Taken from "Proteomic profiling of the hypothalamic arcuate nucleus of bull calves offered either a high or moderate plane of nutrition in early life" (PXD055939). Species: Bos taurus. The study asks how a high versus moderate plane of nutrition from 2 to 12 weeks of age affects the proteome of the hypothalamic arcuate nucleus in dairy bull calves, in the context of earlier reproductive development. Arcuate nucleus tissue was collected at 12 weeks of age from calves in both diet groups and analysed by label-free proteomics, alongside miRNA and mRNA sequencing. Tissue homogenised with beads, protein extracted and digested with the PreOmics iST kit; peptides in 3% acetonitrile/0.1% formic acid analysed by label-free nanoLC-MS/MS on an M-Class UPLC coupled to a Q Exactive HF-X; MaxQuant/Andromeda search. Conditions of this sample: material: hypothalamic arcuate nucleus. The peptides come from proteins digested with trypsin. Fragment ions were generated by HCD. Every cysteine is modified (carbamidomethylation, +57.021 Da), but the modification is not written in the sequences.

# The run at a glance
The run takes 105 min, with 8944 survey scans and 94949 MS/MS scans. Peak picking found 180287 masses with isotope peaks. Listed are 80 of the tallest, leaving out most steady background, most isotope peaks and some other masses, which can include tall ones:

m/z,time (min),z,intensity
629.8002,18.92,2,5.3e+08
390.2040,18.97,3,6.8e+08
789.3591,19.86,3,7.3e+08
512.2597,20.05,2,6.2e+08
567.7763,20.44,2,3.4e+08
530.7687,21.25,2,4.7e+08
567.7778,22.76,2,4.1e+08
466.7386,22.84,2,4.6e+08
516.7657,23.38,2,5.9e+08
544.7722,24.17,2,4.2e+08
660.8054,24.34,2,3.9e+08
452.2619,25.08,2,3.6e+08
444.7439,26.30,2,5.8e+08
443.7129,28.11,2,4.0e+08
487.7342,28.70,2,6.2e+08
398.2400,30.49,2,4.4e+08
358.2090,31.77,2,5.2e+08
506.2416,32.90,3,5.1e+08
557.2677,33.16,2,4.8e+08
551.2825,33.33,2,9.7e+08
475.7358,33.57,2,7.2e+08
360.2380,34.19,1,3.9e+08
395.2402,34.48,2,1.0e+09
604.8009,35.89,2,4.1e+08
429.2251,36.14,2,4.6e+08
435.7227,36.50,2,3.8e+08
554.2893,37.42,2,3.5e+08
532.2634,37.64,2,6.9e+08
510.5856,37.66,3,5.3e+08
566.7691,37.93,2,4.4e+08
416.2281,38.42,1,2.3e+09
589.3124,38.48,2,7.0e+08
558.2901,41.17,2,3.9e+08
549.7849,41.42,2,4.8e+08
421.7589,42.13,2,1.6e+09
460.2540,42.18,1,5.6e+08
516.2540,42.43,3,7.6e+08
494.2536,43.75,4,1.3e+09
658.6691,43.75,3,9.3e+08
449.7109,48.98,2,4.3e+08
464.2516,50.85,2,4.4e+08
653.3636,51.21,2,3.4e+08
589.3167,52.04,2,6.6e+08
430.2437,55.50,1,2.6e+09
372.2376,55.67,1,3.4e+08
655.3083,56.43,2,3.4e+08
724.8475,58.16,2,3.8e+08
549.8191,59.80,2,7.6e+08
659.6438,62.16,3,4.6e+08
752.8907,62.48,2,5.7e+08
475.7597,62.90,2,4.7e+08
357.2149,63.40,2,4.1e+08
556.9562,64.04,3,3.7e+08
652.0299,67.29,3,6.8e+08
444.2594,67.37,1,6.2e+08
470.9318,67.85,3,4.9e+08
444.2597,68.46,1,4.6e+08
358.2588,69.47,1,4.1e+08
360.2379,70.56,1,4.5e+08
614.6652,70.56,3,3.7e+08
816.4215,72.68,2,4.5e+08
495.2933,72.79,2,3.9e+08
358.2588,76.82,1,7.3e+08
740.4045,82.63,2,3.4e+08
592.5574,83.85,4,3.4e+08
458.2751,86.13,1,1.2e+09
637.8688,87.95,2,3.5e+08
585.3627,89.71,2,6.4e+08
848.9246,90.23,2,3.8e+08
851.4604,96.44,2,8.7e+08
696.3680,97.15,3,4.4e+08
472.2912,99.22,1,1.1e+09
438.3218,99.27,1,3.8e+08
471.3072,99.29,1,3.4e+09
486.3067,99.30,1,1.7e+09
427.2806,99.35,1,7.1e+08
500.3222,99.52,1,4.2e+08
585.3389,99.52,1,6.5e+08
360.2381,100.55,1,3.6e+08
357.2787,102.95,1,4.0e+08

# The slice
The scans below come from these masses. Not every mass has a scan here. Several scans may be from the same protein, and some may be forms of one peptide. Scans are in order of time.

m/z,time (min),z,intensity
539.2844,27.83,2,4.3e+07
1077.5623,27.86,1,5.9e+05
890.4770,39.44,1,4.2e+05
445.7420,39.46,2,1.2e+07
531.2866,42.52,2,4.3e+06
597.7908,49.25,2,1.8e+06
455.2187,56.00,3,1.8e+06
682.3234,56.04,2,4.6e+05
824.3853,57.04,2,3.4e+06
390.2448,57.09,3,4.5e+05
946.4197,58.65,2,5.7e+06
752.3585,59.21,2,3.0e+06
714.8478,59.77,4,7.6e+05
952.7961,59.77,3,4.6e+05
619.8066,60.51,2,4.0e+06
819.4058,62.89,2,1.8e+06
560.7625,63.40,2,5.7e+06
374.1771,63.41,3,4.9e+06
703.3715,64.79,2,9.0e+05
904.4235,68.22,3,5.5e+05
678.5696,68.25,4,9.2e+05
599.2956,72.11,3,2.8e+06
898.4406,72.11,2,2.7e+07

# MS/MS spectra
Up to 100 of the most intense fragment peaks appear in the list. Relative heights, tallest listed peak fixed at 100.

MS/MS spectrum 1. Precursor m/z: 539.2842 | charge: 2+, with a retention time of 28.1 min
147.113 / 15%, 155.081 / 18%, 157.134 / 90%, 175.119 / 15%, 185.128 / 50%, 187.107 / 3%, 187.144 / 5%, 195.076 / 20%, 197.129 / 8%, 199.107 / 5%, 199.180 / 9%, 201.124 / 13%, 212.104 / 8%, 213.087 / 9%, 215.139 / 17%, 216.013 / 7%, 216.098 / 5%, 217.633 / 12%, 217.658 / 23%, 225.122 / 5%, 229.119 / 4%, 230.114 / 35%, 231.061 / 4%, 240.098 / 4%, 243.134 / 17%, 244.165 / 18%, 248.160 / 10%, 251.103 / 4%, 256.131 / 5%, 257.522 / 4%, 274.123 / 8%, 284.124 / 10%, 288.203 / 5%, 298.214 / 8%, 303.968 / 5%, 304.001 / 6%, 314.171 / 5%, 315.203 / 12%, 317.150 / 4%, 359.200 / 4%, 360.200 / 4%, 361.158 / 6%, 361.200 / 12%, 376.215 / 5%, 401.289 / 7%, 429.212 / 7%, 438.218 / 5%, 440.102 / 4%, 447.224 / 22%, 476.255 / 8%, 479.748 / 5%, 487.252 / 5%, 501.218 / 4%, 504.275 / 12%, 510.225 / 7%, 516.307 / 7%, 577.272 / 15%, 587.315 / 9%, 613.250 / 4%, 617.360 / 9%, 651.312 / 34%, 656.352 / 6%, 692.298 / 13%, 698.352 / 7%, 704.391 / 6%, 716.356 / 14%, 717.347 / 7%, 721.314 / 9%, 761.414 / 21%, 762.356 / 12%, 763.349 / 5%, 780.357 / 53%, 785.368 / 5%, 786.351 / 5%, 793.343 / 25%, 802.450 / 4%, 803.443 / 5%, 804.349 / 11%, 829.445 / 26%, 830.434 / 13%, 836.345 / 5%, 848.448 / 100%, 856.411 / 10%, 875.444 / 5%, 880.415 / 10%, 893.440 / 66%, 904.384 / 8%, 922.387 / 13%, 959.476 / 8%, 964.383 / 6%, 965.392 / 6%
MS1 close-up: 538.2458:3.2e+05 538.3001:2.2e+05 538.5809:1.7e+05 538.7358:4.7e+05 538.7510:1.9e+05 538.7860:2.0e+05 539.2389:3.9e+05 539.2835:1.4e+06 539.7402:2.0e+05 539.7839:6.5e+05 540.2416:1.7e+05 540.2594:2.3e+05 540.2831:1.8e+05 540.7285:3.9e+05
Fragment assignments: 147.113 is y1; 157.134 is a2; 185.128 is b2; 248.160 is y2; 298.214 is b3; 376.215 is y3; 438.218 is y7-H2O^2; 447.224 is y7^2; 487.252 is y4-NH3; 504.275 is y4; 587.315 is y5-CH4SO; 651.312 is y5; 716.356 is y6-CH4SO; 780.357 is y6; 829.445 is y7-CH4SO; 893.440 is y7
Putative peptide: ALLEM[+15.9949]QQTK
ID confidence: 0.99

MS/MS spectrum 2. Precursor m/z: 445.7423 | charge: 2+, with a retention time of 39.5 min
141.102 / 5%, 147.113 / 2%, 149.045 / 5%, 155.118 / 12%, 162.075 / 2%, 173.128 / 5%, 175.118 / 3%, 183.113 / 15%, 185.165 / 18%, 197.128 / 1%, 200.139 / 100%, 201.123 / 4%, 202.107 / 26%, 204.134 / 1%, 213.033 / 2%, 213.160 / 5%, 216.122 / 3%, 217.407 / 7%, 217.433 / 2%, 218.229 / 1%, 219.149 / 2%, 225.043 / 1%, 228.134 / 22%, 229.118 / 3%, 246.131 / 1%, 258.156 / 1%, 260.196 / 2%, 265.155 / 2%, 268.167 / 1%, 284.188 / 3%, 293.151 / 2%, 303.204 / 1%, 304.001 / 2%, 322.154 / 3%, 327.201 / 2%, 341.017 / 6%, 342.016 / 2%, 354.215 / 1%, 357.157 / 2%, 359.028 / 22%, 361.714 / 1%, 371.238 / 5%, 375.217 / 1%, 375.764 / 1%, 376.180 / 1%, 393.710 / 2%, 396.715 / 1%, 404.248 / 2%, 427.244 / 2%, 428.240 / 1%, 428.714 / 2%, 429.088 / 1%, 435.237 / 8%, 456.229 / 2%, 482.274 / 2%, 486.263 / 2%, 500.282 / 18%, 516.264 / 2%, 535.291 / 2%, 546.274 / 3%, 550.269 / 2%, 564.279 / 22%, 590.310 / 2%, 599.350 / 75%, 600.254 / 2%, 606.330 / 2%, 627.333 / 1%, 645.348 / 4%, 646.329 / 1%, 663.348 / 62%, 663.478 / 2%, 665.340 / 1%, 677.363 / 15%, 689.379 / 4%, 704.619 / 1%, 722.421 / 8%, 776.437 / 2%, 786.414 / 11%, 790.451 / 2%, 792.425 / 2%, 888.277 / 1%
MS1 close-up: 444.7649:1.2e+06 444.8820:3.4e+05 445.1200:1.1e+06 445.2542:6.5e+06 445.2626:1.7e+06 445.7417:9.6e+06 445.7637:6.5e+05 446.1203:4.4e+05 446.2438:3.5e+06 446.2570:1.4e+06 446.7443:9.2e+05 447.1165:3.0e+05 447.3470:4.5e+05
Fragment assignments: 175.118 is y1; 200.139 is a2; 228.134 is b2; 258.156 is y2-CH4SO; 322.154 is y2; 327.201 is b3; 371.238 is y3-CH4SO; 435.237 is y3; 500.282 is y4-CH4SO; 546.274 is y4-H2O; 564.279 is y4; 599.350 is y5-CH4SO; 646.329 is y5-NH3; 663.348 is y5; 776.437 is y6
Putative peptide: NIVELM[+15.9949]R
ID confidence: 0.99

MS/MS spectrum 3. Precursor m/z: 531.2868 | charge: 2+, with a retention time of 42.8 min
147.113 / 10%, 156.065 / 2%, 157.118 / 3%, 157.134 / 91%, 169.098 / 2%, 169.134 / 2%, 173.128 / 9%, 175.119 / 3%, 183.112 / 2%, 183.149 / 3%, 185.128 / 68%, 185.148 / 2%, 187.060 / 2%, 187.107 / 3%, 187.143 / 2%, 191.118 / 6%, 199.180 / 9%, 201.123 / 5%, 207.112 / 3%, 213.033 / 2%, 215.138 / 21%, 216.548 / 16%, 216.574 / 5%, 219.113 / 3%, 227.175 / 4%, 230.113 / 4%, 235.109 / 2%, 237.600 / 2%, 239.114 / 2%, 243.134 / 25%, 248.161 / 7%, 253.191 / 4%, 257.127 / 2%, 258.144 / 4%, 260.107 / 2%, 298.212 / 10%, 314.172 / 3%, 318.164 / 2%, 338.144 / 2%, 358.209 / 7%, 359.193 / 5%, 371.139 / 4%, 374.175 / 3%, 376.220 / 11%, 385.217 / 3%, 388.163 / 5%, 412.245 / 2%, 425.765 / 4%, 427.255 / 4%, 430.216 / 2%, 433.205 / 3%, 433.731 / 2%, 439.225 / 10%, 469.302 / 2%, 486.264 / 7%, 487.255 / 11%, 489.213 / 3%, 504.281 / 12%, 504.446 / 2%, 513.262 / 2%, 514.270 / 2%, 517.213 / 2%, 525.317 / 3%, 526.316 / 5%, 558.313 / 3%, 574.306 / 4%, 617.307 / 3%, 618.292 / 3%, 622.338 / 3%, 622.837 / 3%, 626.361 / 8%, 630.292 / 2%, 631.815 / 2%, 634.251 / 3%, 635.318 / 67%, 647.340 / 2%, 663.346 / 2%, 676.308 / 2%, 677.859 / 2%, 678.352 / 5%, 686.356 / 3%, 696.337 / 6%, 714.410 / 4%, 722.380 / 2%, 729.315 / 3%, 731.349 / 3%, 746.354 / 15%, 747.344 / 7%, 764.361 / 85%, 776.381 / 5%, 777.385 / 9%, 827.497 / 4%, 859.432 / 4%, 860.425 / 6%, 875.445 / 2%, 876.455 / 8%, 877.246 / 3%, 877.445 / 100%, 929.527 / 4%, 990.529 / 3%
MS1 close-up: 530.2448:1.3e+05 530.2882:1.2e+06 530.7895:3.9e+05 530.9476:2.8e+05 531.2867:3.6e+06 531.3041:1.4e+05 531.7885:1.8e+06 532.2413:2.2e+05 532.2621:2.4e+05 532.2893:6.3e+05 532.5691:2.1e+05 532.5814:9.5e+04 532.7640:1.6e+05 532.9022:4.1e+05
Relative to scan 1, the neutral mass is about 15.99 Da lighter. Recurring here: that scan's b2, b3, y1, y2, y3 and y4. Shifted by that mass, divided by the ion's charge: that scan's y5 to 635.318, y6 to 764.361, y7 to 877.445, y7^2 to 439.225.
Fragment assignments: 147.113 is y1; 157.134 is a2; 185.128 is b2; 199.180 is int. LL-CO; 215.138 is int. LE-CO; 227.175 is int. LL; 230.113 is int. QT; 243.134 is int. LE; 248.161 is y2; 257.127 is int. QQ; 260.107 is int. MQ; 298.212 is b3; 318.164 is y5^2; 358.209 is y3-H2O; 359.193 is y3-NH3; 374.175 is y6-NH3^2; 376.220 is y3; 388.163 is int. MQQ; 427.255 is b4; 430.216 is y7-H2O^2; 439.225 is y7^2; 486.264 is y4-H2O; 487.255 is y4-NH3; 489.213 is int. MQQT; 504.281 is y4; 617.307 is y5-H2O; 618.292 is y5-NH3; 635.318 is y5; 686.356 is b6; 746.354 is y6-H2O; 764.361 is y6; 859.432 is y7-H2O; 860.425 is y7-NH3; 877.445 is y7; 990.529 is y8
Putative peptide: ALLEMQQTK
ID confidence: 0.99

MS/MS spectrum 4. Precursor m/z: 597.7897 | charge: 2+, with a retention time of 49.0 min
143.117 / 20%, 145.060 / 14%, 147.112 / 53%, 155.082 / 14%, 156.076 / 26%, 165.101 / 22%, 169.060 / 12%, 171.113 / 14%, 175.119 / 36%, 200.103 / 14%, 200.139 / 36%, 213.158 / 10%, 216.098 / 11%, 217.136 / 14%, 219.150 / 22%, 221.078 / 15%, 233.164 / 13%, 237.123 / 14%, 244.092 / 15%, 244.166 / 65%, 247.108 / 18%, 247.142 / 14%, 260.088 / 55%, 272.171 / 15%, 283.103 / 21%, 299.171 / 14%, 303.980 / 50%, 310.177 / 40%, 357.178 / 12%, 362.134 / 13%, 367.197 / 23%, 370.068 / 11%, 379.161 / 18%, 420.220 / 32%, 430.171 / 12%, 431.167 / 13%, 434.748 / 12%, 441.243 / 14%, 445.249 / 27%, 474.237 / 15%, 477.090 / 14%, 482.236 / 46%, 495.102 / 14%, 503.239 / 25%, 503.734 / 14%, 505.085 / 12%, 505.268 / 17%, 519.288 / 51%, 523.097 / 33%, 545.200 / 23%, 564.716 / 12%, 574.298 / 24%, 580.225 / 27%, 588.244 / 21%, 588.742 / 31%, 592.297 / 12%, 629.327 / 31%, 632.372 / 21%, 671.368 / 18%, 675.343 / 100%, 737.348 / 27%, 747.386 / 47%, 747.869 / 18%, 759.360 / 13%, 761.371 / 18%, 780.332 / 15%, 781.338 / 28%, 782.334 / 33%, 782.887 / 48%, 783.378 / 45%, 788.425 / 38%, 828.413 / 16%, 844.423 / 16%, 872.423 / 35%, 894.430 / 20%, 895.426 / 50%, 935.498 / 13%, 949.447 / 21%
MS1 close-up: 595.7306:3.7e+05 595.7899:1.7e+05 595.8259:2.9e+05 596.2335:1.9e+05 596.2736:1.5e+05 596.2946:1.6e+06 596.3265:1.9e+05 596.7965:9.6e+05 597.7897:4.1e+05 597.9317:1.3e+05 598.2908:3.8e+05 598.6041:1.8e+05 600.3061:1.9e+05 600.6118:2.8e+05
Fragment assignments: 145.060 is b2; 175.119 is y1; 260.088 is b3; 445.249 is y5; 574.298 is y6; 675.343 is y7; 788.425 is y8; 935.498 is y9
Putative peptide: SGDFLTEGGGVR
ID confidence: 0.99

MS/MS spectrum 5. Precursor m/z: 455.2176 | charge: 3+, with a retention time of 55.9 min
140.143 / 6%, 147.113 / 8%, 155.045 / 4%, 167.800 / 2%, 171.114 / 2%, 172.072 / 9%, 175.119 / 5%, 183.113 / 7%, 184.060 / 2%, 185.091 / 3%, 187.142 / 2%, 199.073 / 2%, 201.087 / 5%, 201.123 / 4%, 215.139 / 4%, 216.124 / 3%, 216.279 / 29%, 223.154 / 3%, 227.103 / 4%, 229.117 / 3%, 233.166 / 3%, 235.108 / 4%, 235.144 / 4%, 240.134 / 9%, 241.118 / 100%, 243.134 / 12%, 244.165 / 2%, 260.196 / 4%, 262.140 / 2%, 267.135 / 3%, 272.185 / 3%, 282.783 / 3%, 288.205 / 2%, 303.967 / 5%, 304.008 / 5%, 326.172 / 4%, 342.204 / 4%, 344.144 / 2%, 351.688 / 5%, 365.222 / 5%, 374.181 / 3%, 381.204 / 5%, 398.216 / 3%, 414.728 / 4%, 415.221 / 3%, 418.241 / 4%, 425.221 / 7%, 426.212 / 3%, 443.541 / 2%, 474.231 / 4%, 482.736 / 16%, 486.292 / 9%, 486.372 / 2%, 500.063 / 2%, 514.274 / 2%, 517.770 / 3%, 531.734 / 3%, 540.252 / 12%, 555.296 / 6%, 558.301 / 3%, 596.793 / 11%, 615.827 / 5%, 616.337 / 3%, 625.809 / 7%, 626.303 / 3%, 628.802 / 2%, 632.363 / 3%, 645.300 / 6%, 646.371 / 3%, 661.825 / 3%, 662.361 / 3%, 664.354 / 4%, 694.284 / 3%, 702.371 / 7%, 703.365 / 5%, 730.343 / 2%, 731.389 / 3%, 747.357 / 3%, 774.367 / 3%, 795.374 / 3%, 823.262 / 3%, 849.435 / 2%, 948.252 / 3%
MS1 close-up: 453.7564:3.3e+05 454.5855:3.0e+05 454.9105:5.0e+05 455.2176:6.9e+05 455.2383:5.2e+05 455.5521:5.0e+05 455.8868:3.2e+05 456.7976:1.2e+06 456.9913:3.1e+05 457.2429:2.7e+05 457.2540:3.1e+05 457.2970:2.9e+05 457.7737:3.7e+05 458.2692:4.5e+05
Fragment assignments: 147.113 is y1; 155.045 is b2-NH3; 172.072 is b2; 262.140 is y2; 344.144 is int. LDD; 351.688 is y5^2; 418.241 is y3; 425.221 is y6^2; 482.736 is y7^2; 531.734 is y8-NH3^2; 540.252 is y8^2; 555.296 is y4; 596.793 is y9^2; 645.300 is y10-NH3^2; 702.371 is y5; 849.435 is y6
Putative peptide: GNLDDFFHRDK
ID confidence: 0.99

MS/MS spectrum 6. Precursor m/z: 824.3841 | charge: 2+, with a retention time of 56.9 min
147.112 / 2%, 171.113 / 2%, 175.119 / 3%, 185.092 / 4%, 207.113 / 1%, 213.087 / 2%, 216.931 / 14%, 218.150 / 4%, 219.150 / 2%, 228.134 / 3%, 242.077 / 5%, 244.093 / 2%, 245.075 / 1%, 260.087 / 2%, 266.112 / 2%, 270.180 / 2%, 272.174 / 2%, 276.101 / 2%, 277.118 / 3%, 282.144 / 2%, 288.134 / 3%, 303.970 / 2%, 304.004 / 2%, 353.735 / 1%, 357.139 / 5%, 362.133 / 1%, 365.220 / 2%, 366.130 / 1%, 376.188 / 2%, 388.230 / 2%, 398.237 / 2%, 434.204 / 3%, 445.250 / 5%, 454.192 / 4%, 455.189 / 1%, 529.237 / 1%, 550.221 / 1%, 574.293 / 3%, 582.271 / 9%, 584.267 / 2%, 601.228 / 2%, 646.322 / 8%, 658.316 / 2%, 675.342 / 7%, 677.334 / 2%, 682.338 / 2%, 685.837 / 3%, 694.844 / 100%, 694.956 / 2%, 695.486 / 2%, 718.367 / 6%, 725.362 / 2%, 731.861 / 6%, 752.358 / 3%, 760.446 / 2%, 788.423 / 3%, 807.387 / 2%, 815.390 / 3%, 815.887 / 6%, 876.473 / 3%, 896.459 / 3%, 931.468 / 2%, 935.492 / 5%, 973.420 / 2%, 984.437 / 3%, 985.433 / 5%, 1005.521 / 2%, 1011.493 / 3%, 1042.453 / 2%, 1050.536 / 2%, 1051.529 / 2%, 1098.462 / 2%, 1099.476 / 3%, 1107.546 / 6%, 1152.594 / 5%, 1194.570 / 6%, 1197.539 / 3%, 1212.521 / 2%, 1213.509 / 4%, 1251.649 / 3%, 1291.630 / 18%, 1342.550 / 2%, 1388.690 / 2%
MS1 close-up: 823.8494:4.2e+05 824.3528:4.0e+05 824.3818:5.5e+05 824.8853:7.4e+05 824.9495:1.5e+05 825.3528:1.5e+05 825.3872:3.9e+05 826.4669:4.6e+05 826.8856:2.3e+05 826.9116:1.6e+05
Relative to scan 4, this peptide measures about 453.19 Da heavier. Recurring here: that scan's y1, y5, y6, y7, y8 and y9.
Fragment assignments: 175.119 is y1; 185.092 is int. PS; 213.087 is int. DP; 242.077 is b3-H2O; 244.093 is int. EGG; 260.087 is b3; 282.144 is int. PPS; 357.139 is b4; 376.188 is int. DFL; 388.230 is y4; 445.250 is y5; 454.192 is b5; 574.293 is y6; 646.322 is y13^2; 658.316 is y7-NH3; 675.342 is y7; 685.837 is y14-H2O^2; 694.844 is y14^2; 752.358 is y15^2; 788.423 is y8; 935.492 is y9; 973.420 is b10; 1107.546 is y11; 1194.570 is y12; 1291.630 is y13; 1388.690 is y14
Putative peptide: GSDPPSGDFLTEGGGVR
ID confidence: 0.99

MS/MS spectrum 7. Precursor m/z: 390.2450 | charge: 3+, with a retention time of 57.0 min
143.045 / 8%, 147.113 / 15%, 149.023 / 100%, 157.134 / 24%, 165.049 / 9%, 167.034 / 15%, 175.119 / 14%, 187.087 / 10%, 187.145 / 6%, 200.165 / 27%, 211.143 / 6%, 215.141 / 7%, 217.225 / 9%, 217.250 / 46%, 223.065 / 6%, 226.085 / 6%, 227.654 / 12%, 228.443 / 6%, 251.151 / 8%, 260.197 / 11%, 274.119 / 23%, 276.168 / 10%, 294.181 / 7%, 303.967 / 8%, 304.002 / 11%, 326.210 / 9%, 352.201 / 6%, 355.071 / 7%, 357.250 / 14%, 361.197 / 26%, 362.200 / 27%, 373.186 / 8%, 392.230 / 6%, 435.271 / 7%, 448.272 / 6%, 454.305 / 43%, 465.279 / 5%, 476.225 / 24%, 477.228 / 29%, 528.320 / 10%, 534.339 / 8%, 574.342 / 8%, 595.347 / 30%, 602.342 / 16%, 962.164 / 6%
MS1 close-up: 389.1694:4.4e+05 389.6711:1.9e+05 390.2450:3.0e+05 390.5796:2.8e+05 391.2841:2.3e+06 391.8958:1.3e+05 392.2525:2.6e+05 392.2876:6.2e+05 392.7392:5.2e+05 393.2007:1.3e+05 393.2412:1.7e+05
Fragment assignments: 147.113 is y1; 187.145 is a2; 215.141 is b2; 227.654 is y4^2; 260.197 is y2; 352.201 is b3; 357.250 is y3; 454.305 is y4; 465.279 is b4; 528.320 is y9^2; 574.342 is a5; 602.342 is b5
Putative peptide: LTHLHLPPLK
ID confidence: 0.99

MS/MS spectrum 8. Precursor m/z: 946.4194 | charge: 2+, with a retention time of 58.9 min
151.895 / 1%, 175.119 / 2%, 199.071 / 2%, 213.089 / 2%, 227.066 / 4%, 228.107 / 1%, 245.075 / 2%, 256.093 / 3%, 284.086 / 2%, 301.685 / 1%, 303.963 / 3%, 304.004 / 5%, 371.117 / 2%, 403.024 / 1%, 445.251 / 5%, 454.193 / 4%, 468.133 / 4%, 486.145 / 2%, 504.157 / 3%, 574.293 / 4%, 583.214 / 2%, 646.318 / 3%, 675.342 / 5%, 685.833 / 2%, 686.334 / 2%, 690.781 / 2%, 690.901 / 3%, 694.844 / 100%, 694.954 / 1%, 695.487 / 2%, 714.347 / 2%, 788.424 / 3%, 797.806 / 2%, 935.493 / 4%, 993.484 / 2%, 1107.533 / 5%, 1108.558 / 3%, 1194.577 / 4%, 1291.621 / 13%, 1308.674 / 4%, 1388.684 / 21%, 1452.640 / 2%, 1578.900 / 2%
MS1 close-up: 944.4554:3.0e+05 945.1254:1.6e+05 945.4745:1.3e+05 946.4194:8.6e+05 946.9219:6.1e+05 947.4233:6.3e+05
Relative to scan 6, this peptide measures about 244.07 Da heavier. Shared peaks include that scan's y8, y9, y11, y12, y13, y13^2, y14 and y14^2. Shifted by that mass: that scan's b3 to 504.157 (b5 here).
Fragment assignments: 175.119 is y1; 213.089 is int. DP; 227.066 is b2-H2O; 245.075 is b2; 284.086 is b3-H2O; 371.117 is b4-H2O; 445.251 is y5; 454.193 is int. PPSGD; 486.145 is b5-H2O; 504.157 is b5; 574.293 is y6; 646.318 is y13^2; 675.342 is y7; 685.833 is y14-H2O^2; 686.334 is y14-NH3^2; 694.844 is y14^2; 788.424 is y8; 935.493 is y9; 1107.533 is y11; 1194.577 is y12; 1291.621 is y13; 1388.684 is y14
Putative peptide: EDGSDPPSGDFLTEGGGVR
ID confidence: 0.99

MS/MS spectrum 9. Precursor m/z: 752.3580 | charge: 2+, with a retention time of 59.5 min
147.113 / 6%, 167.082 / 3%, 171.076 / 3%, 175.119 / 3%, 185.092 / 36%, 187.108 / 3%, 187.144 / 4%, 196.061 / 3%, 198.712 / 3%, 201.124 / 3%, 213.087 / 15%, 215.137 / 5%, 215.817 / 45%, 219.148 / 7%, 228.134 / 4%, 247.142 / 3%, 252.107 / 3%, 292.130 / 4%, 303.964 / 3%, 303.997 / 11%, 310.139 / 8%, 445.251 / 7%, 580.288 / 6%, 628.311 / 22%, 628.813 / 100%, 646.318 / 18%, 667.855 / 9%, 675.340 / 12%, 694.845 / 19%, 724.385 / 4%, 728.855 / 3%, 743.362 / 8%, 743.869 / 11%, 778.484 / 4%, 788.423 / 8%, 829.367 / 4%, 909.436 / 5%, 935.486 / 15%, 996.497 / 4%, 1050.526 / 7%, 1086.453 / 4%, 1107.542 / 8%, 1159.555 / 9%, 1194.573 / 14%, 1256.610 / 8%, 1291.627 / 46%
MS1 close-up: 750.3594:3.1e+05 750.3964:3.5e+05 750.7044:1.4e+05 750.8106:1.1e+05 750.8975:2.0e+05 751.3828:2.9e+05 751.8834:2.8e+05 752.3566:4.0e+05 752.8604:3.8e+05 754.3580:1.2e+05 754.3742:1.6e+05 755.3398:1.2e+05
Relative to scan 6, the neutral mass is about 144.05 Da lighter. The peaks in common include that scan's y7, y8, y9, y11, y12, y13, y13^2 and y14^2. Shifted by that mass: that scan's b4 to 213.087 (b2 here), b5 to 310.139 (b3 here), b10 to 829.367 (b8 here).
Fragment assignments: 175.119 is y1; 185.092 is a2; 187.144 is int. LT-CO; 213.087 is b2; 215.137 is int. LT; 292.130 is b3-H2O; 310.139 is b3; 445.251 is y5; 646.318 is y13^2; 675.340 is y7; 694.845 is y14^2; 788.423 is y8; 829.367 is b8; 935.486 is y9; 1050.526 is y10; 1107.542 is y11; 1194.573 is y12; 1291.627 is y13
Putative peptide: DPPSGDFLTEGGGVR
ID confidence: 0.99

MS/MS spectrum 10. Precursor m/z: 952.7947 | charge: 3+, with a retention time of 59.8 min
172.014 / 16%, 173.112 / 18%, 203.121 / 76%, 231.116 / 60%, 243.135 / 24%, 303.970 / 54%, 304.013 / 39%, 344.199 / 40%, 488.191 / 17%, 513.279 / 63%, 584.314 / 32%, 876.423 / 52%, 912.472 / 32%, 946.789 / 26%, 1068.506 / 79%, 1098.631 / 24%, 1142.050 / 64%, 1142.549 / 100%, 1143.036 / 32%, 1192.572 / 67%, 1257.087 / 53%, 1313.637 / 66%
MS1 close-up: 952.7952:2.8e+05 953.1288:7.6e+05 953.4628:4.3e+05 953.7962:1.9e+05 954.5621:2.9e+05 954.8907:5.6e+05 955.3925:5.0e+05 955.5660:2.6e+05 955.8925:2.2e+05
Fragment assignments: 203.121 is a2; 231.116 is b2; 243.135 is int. LE; 344.199 is b3; 513.279 is y5; 584.314 is y6; 946.789 is parent-H2O^3; 1068.506 is y23^2; 1142.050 is y24^2; 1142.549 is y24^2 13C; 1192.572 is y25^2; 1257.087 is y26^2; 1313.637 is y27^2
Putative peptide: MVLETFGGDGHARGDSVSQGTGLAPGSPR
ID confidence: 0.90

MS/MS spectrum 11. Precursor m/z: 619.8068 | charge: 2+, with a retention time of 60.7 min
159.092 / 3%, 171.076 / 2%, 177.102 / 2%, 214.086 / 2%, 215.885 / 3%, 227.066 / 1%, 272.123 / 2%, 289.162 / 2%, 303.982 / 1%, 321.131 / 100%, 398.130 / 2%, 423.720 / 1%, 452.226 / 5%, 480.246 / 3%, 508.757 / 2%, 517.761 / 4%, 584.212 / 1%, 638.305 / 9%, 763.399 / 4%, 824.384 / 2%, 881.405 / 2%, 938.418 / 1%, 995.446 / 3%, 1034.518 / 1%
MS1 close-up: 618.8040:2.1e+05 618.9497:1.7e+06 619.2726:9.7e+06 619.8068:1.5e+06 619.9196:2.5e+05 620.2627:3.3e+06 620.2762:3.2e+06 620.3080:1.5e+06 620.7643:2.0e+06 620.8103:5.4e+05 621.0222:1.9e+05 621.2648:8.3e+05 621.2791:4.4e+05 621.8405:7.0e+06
Fragment assignments: 480.246 is y4; 638.305 is y6; 881.405 is y8
Putative peptide: LMLNEASGFEK
ID confidence: 0.90

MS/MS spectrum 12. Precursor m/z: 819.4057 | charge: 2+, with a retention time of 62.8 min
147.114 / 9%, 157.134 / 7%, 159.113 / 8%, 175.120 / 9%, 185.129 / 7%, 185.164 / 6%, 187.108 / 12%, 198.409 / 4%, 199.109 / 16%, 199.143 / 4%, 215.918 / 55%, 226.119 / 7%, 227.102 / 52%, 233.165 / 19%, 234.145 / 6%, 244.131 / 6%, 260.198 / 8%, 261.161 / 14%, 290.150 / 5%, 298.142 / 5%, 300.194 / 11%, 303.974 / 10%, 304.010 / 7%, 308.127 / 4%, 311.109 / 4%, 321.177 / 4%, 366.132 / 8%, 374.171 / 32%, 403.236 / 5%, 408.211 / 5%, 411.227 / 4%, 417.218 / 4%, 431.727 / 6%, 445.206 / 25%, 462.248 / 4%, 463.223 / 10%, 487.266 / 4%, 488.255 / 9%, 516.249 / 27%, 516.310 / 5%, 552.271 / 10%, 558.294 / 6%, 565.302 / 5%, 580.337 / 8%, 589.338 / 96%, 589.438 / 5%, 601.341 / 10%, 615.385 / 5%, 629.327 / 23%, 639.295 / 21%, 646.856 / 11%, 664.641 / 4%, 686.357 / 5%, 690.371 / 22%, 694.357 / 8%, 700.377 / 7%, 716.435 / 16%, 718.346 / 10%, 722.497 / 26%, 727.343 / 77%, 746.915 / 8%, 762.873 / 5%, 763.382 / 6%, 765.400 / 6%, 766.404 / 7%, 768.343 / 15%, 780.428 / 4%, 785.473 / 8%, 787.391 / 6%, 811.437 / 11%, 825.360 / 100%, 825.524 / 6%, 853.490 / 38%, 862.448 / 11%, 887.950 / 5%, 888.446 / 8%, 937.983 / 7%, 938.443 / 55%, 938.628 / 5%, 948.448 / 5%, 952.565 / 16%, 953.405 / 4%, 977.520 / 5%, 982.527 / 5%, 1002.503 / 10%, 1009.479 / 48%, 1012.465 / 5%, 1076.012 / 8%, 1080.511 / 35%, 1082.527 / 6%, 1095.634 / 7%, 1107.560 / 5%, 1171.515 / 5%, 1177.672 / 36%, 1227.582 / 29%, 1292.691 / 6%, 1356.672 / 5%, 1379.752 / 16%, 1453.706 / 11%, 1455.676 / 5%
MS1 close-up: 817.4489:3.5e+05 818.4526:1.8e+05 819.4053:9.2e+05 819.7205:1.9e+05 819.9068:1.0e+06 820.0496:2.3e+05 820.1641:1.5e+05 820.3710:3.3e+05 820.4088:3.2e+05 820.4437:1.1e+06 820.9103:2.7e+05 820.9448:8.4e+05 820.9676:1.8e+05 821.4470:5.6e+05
Fragment assignments: 147.114 is y1; 157.134 is a2; 185.129 is b2; 234.145 is y2; 290.150 is int. FAA; 298.142 is int. APE; 321.177 is y3; 374.171 is int. PEF; 403.236 is int. FAAL; 408.211 is y4; 411.227 is b4; 445.206 is int. APEF; 516.249 is int. PEFAA; 552.271 is y6; 558.294 is b5; 629.327 is b6; 639.295 is y7; 700.377 is b7; 718.346 is y15-H2O^2; 727.343 is y15^2; 762.873 is y16^2; 768.343 is y8; 825.360 is y9; 938.443 is y10; 1009.479 is y11; 1080.511 is y12; 1227.582 is y13; 1453.706 is y15
Putative peptide: LAPEFAALGESGSSSSK
ID confidence: 0.99

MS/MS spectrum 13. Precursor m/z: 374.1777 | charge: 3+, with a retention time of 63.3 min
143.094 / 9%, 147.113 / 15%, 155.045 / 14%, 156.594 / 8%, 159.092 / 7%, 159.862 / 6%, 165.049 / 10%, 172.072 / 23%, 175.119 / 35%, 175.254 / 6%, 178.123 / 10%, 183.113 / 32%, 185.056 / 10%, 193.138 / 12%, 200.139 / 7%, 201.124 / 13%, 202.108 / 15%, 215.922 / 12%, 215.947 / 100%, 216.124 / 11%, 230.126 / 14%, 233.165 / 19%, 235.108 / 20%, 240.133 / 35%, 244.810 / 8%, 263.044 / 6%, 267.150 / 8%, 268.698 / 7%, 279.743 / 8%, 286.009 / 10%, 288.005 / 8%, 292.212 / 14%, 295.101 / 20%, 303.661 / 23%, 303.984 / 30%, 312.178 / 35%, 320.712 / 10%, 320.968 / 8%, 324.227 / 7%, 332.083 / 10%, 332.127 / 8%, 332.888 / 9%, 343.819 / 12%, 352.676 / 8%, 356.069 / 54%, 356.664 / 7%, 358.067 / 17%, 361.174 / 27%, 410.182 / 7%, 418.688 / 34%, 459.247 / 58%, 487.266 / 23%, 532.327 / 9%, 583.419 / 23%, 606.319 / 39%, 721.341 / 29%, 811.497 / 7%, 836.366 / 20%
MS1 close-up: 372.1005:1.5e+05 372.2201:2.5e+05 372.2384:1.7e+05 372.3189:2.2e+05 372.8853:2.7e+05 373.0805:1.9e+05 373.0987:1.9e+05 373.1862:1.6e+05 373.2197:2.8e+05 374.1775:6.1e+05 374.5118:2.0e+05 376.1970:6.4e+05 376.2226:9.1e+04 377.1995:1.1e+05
Against scan 5, this peptide measures about 243.12 Da lighter. Shared peaks include that scan's b2. Shifted by that mass, divided by the ion's charge: that scan's y3 to 175.119 (y1 here), y4 to 312.178 (y2 here), y5 to 459.247 (y3 here), y5^2 to 230.126 (y3^2 here), y6 to 606.319 (y4 here).
Fragment assignments: 155.045 is b2-NH3; 156.594 is y2^2; 172.072 is b2; 175.119 is y1; 230.126 is y3^2; 303.661 is y4^2; 312.178 is y2; 361.174 is y5^2; 418.688 is y6^2; 459.247 is y3; 606.319 is y4; 721.341 is y5; 836.366 is y6
Putative peptide: GNLDDFFHR
ID confidence: 0.99

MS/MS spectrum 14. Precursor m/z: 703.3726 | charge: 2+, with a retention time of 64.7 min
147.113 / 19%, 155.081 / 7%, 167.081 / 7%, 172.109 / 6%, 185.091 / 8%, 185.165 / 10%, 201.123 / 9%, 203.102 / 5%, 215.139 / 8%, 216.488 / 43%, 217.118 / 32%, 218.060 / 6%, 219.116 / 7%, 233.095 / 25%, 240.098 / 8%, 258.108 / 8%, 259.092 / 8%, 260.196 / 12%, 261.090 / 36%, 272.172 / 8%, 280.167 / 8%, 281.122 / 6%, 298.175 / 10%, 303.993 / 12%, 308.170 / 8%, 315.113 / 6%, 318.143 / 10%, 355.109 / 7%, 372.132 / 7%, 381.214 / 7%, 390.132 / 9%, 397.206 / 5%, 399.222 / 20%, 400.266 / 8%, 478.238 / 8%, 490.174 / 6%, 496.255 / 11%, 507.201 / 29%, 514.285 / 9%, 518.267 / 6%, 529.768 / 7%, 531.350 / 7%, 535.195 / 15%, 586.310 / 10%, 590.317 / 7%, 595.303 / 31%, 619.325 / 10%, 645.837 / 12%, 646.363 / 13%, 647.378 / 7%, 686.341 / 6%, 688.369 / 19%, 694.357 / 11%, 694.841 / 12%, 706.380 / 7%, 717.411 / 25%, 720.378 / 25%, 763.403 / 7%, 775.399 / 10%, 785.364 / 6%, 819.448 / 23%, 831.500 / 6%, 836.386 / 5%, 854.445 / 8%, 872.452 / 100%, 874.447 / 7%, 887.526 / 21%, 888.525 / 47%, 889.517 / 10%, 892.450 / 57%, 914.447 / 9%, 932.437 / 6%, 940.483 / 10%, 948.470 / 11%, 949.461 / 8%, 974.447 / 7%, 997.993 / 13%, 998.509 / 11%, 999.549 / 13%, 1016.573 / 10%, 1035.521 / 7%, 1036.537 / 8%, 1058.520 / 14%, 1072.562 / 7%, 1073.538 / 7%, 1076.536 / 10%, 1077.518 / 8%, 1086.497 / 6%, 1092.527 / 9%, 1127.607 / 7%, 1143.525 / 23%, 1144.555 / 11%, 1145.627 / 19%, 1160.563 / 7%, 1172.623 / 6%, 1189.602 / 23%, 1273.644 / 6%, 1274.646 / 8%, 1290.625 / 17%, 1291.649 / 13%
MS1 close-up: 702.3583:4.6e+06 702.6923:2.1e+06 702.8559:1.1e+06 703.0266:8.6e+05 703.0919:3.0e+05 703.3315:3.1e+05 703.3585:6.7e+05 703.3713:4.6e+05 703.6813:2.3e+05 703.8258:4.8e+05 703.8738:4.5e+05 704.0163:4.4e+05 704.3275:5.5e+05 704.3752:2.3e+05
Fragment assignments: 217.118 is y2; 298.175 is int. SPL; 308.170 is b3; 397.206 is int. PLGE; 399.222 is y4-H2O; 478.238 is b5-H2O; 496.255 is b5; 514.285 is y5; 529.768 is b11-H2O^2; 586.310 is b12-H2O^2; 595.303 is b12^2; 645.837 is b13^2; 688.369 is b7-H2O; 694.357 is parent-H2O^2; 706.380 is b7; 763.403 is b8; 874.447 is b9-H2O; 892.450 is b9; 1058.520 is b11-H2O; 1076.536 is b11; 1189.602 is b12
Putative peptide: GIHTSPLGEPSLTP
ID confidence: 0.99
Further peaks fit a co-eluting peptide: IVDRIDSDGDGFVTTEELK (3+, m/z 703.68): 147.113 is y1; 260.196 is y2; 619.325 is y5; 720.378 is y6; 819.448 is y7; 1086.497 is b10; 1143.525 is b11

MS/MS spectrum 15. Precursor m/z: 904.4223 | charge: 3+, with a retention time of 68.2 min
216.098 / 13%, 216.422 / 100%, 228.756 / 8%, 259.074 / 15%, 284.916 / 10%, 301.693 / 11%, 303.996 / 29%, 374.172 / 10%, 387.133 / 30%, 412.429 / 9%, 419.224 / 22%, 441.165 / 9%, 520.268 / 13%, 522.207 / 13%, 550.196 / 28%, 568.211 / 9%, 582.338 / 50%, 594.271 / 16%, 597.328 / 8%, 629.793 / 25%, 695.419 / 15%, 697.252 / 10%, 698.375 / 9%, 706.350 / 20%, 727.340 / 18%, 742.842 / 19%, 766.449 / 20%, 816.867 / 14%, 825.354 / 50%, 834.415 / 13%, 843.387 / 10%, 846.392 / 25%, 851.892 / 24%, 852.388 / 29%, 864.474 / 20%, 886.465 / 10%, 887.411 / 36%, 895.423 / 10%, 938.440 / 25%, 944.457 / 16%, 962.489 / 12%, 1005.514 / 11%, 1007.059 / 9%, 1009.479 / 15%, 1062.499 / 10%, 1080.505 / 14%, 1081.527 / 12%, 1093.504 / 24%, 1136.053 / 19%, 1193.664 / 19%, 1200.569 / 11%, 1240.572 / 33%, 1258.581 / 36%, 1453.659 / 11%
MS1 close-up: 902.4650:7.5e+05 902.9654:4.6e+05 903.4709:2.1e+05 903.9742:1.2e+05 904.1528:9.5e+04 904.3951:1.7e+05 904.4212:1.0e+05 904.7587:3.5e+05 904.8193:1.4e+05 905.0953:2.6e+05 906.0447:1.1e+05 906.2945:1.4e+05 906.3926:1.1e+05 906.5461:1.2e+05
Against scan 12, the neutral mass is about 1073.45 Da heavier. Shared peaks include that scan's y9, y10, y11, y12 and y15^2. Moved by the same mass: that scan's b2 to 1258.581 (b12 here).
Fragment assignments: 374.172 is int. PEF; 441.165 is b4; 594.271 is b11^2; 629.793 is b12^2; 727.340 is y15^2; 742.842 is b14^2; 825.354 is y9; 843.387 is b16-NH3^2; 851.892 is b16^2; 852.388 is b16^2 13C; 887.411 is b17^2; 938.440 is y10; 1009.479 is y11; 1062.499 is y22^2; 1080.505 is y12; 1136.053 is y23^2; 1200.569 is y24^2; 1240.572 is b12-H2O; 1258.581 is b12; 1453.659 is y15
Putative peptide: SSHEFDGRTGLAPEFAALGESGSSSSK
ID confidence: 0.90
Further peaks fit a co-eluting peptide: EM[+15.9949]QYFMQQWTGTNK (2+, m/z 904.39): 419.224 is y4; 520.268 is y5; 706.350 is y6; 1093.504 is y9

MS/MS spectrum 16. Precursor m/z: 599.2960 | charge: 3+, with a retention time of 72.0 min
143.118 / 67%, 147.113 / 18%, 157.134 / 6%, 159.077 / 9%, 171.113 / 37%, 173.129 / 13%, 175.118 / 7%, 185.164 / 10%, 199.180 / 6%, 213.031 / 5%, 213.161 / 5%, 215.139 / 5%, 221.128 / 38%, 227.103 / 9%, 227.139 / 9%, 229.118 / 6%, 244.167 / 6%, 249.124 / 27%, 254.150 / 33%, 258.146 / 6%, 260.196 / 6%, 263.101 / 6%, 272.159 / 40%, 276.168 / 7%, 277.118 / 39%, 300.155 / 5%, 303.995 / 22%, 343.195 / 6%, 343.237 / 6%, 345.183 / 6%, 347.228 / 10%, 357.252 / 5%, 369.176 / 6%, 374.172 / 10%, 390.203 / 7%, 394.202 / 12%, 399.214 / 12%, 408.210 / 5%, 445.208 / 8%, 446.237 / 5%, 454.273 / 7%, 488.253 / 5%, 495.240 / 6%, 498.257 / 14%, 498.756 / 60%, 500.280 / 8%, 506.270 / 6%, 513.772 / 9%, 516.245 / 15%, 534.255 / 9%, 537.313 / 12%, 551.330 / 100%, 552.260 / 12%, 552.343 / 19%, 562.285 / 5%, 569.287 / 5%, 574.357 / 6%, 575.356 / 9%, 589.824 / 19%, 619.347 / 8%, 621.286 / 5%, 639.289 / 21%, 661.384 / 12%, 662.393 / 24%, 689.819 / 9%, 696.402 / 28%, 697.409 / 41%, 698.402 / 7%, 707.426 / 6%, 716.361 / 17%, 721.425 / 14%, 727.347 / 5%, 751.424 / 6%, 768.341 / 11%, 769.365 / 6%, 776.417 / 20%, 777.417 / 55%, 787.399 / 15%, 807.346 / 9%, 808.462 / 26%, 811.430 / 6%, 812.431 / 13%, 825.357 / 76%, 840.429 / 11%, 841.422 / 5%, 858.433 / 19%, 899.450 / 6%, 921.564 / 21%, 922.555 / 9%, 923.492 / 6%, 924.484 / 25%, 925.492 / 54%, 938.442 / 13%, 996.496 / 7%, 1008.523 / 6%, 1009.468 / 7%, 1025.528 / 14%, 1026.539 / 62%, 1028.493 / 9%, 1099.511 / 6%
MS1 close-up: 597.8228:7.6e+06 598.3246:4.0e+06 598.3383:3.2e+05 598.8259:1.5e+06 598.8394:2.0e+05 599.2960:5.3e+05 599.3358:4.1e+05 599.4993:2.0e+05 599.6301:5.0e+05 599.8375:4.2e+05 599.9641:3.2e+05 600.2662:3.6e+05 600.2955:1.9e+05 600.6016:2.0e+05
Compared with scan 12, this peptide measures about 158.07 Da heavier. The peaks in common include scan 12's y4, y6, y7, y8, y9, y10, y11 and y15^2. Moved by the same mass: that scan's b2 to 343.195 (b4 here), b4 to 569.287 (b6 here), b5 to 716.361 (b7 here), b6 to 787.399 (b8 here), b7 to 858.433 (b9 here).
Fragment assignments: 147.113 is y1; 159.077 is b2; 244.167 is a3; 254.150 is b3-H2O; 272.159 is b3; 300.155 is int. LGE; 343.195 is b4; 374.172 is int. PEF; 390.203 is y4-H2O; 408.210 is y4; 445.208 is int. APEF; 495.240 is y5; 516.245 is int. PEFAA; 534.255 is y6-H2O; 552.260 is y6; 569.287 is b6; 621.286 is y7-H2O; 639.289 is y7; 716.361 is b7; 727.347 is y15^2; 768.341 is y8; 787.399 is b8; 807.346 is y9-H2O; 825.357 is y9; 840.429 is b9-H2O; 858.433 is b9; 938.442 is y10; 1009.468 is y11
Putative peptide: TGLAPEFAALGESGSSSSK
ID confidence: 0.99
Further peaks fit a co-eluting peptide: GITFDSGGISIK (2+, m/z 597.82): 171.113 is b2; 260.196 is y2; 347.228 is y3; 574.357 is y6; 661.384 is y7; 776.417 is y8

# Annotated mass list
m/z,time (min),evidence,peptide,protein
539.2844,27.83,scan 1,ALLEM[+15.9949]QQTK,FGA
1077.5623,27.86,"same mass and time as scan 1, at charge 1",ALLEM[+15.9949]QQTK,FGA
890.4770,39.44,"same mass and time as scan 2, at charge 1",NIVELM[+15.9949]R,FGA
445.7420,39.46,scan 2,NIVELM[+15.9949]R,FGA
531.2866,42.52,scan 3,ALLEMQQTK,FGA
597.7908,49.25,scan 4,SGDFLTEGGGVR,FGA
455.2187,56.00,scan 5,GNLDDFFHRDK,FGA
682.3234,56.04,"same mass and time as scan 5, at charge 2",GNLDDFFHRDK,FGA
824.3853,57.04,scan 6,GSDPPSGDFLTEGGGVR,FGA
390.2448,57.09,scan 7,LTHLHLPPLK,CBARP
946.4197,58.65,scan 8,EDGSDPPSGDFLTEGGGVR,FGA
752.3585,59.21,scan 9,DPPSGDFLTEGGGVR,FGA
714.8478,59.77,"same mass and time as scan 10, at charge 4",MVLETFGGDGHARGDSVSQGTGLAPGSPR,FGA
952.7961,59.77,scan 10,MVLETFGGDGHARGDSVSQGTGLAPGSPR,FGA
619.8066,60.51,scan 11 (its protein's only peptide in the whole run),LMLNEASGFEK,ERCC6 (rests on one peptide)
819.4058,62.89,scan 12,LAPEFAALGESGSSSSK,FGA
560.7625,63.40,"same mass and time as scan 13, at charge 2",GNLDDFFHR,FGA
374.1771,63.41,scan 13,GNLDDFFHR,FGA
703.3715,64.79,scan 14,GIHTSPLGEPSLTP,FGA
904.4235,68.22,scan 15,SSHEFDGRTGLAPEFAALGESGSSSSK,FGA
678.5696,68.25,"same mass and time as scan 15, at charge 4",SSHEFDGRTGLAPEFAALGESGSSSSK,FGA
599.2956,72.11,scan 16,TGLAPEFAALGESGSSSSK,FGA
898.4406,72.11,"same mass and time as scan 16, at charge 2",TGLAPEFAALGESGSSSSK,FGA

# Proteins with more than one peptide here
- Scans 1, 2, 3, 4, 5, 6, 8, 9, 10, 12, 13, 14, 15 and 16: 13 peptides of Fibrinogen alpha chain (FGA, P02672). These scans cover residues 20-38, 111-117, 253-290, 500-510, 517-543 and 602-615 of its 615 residues.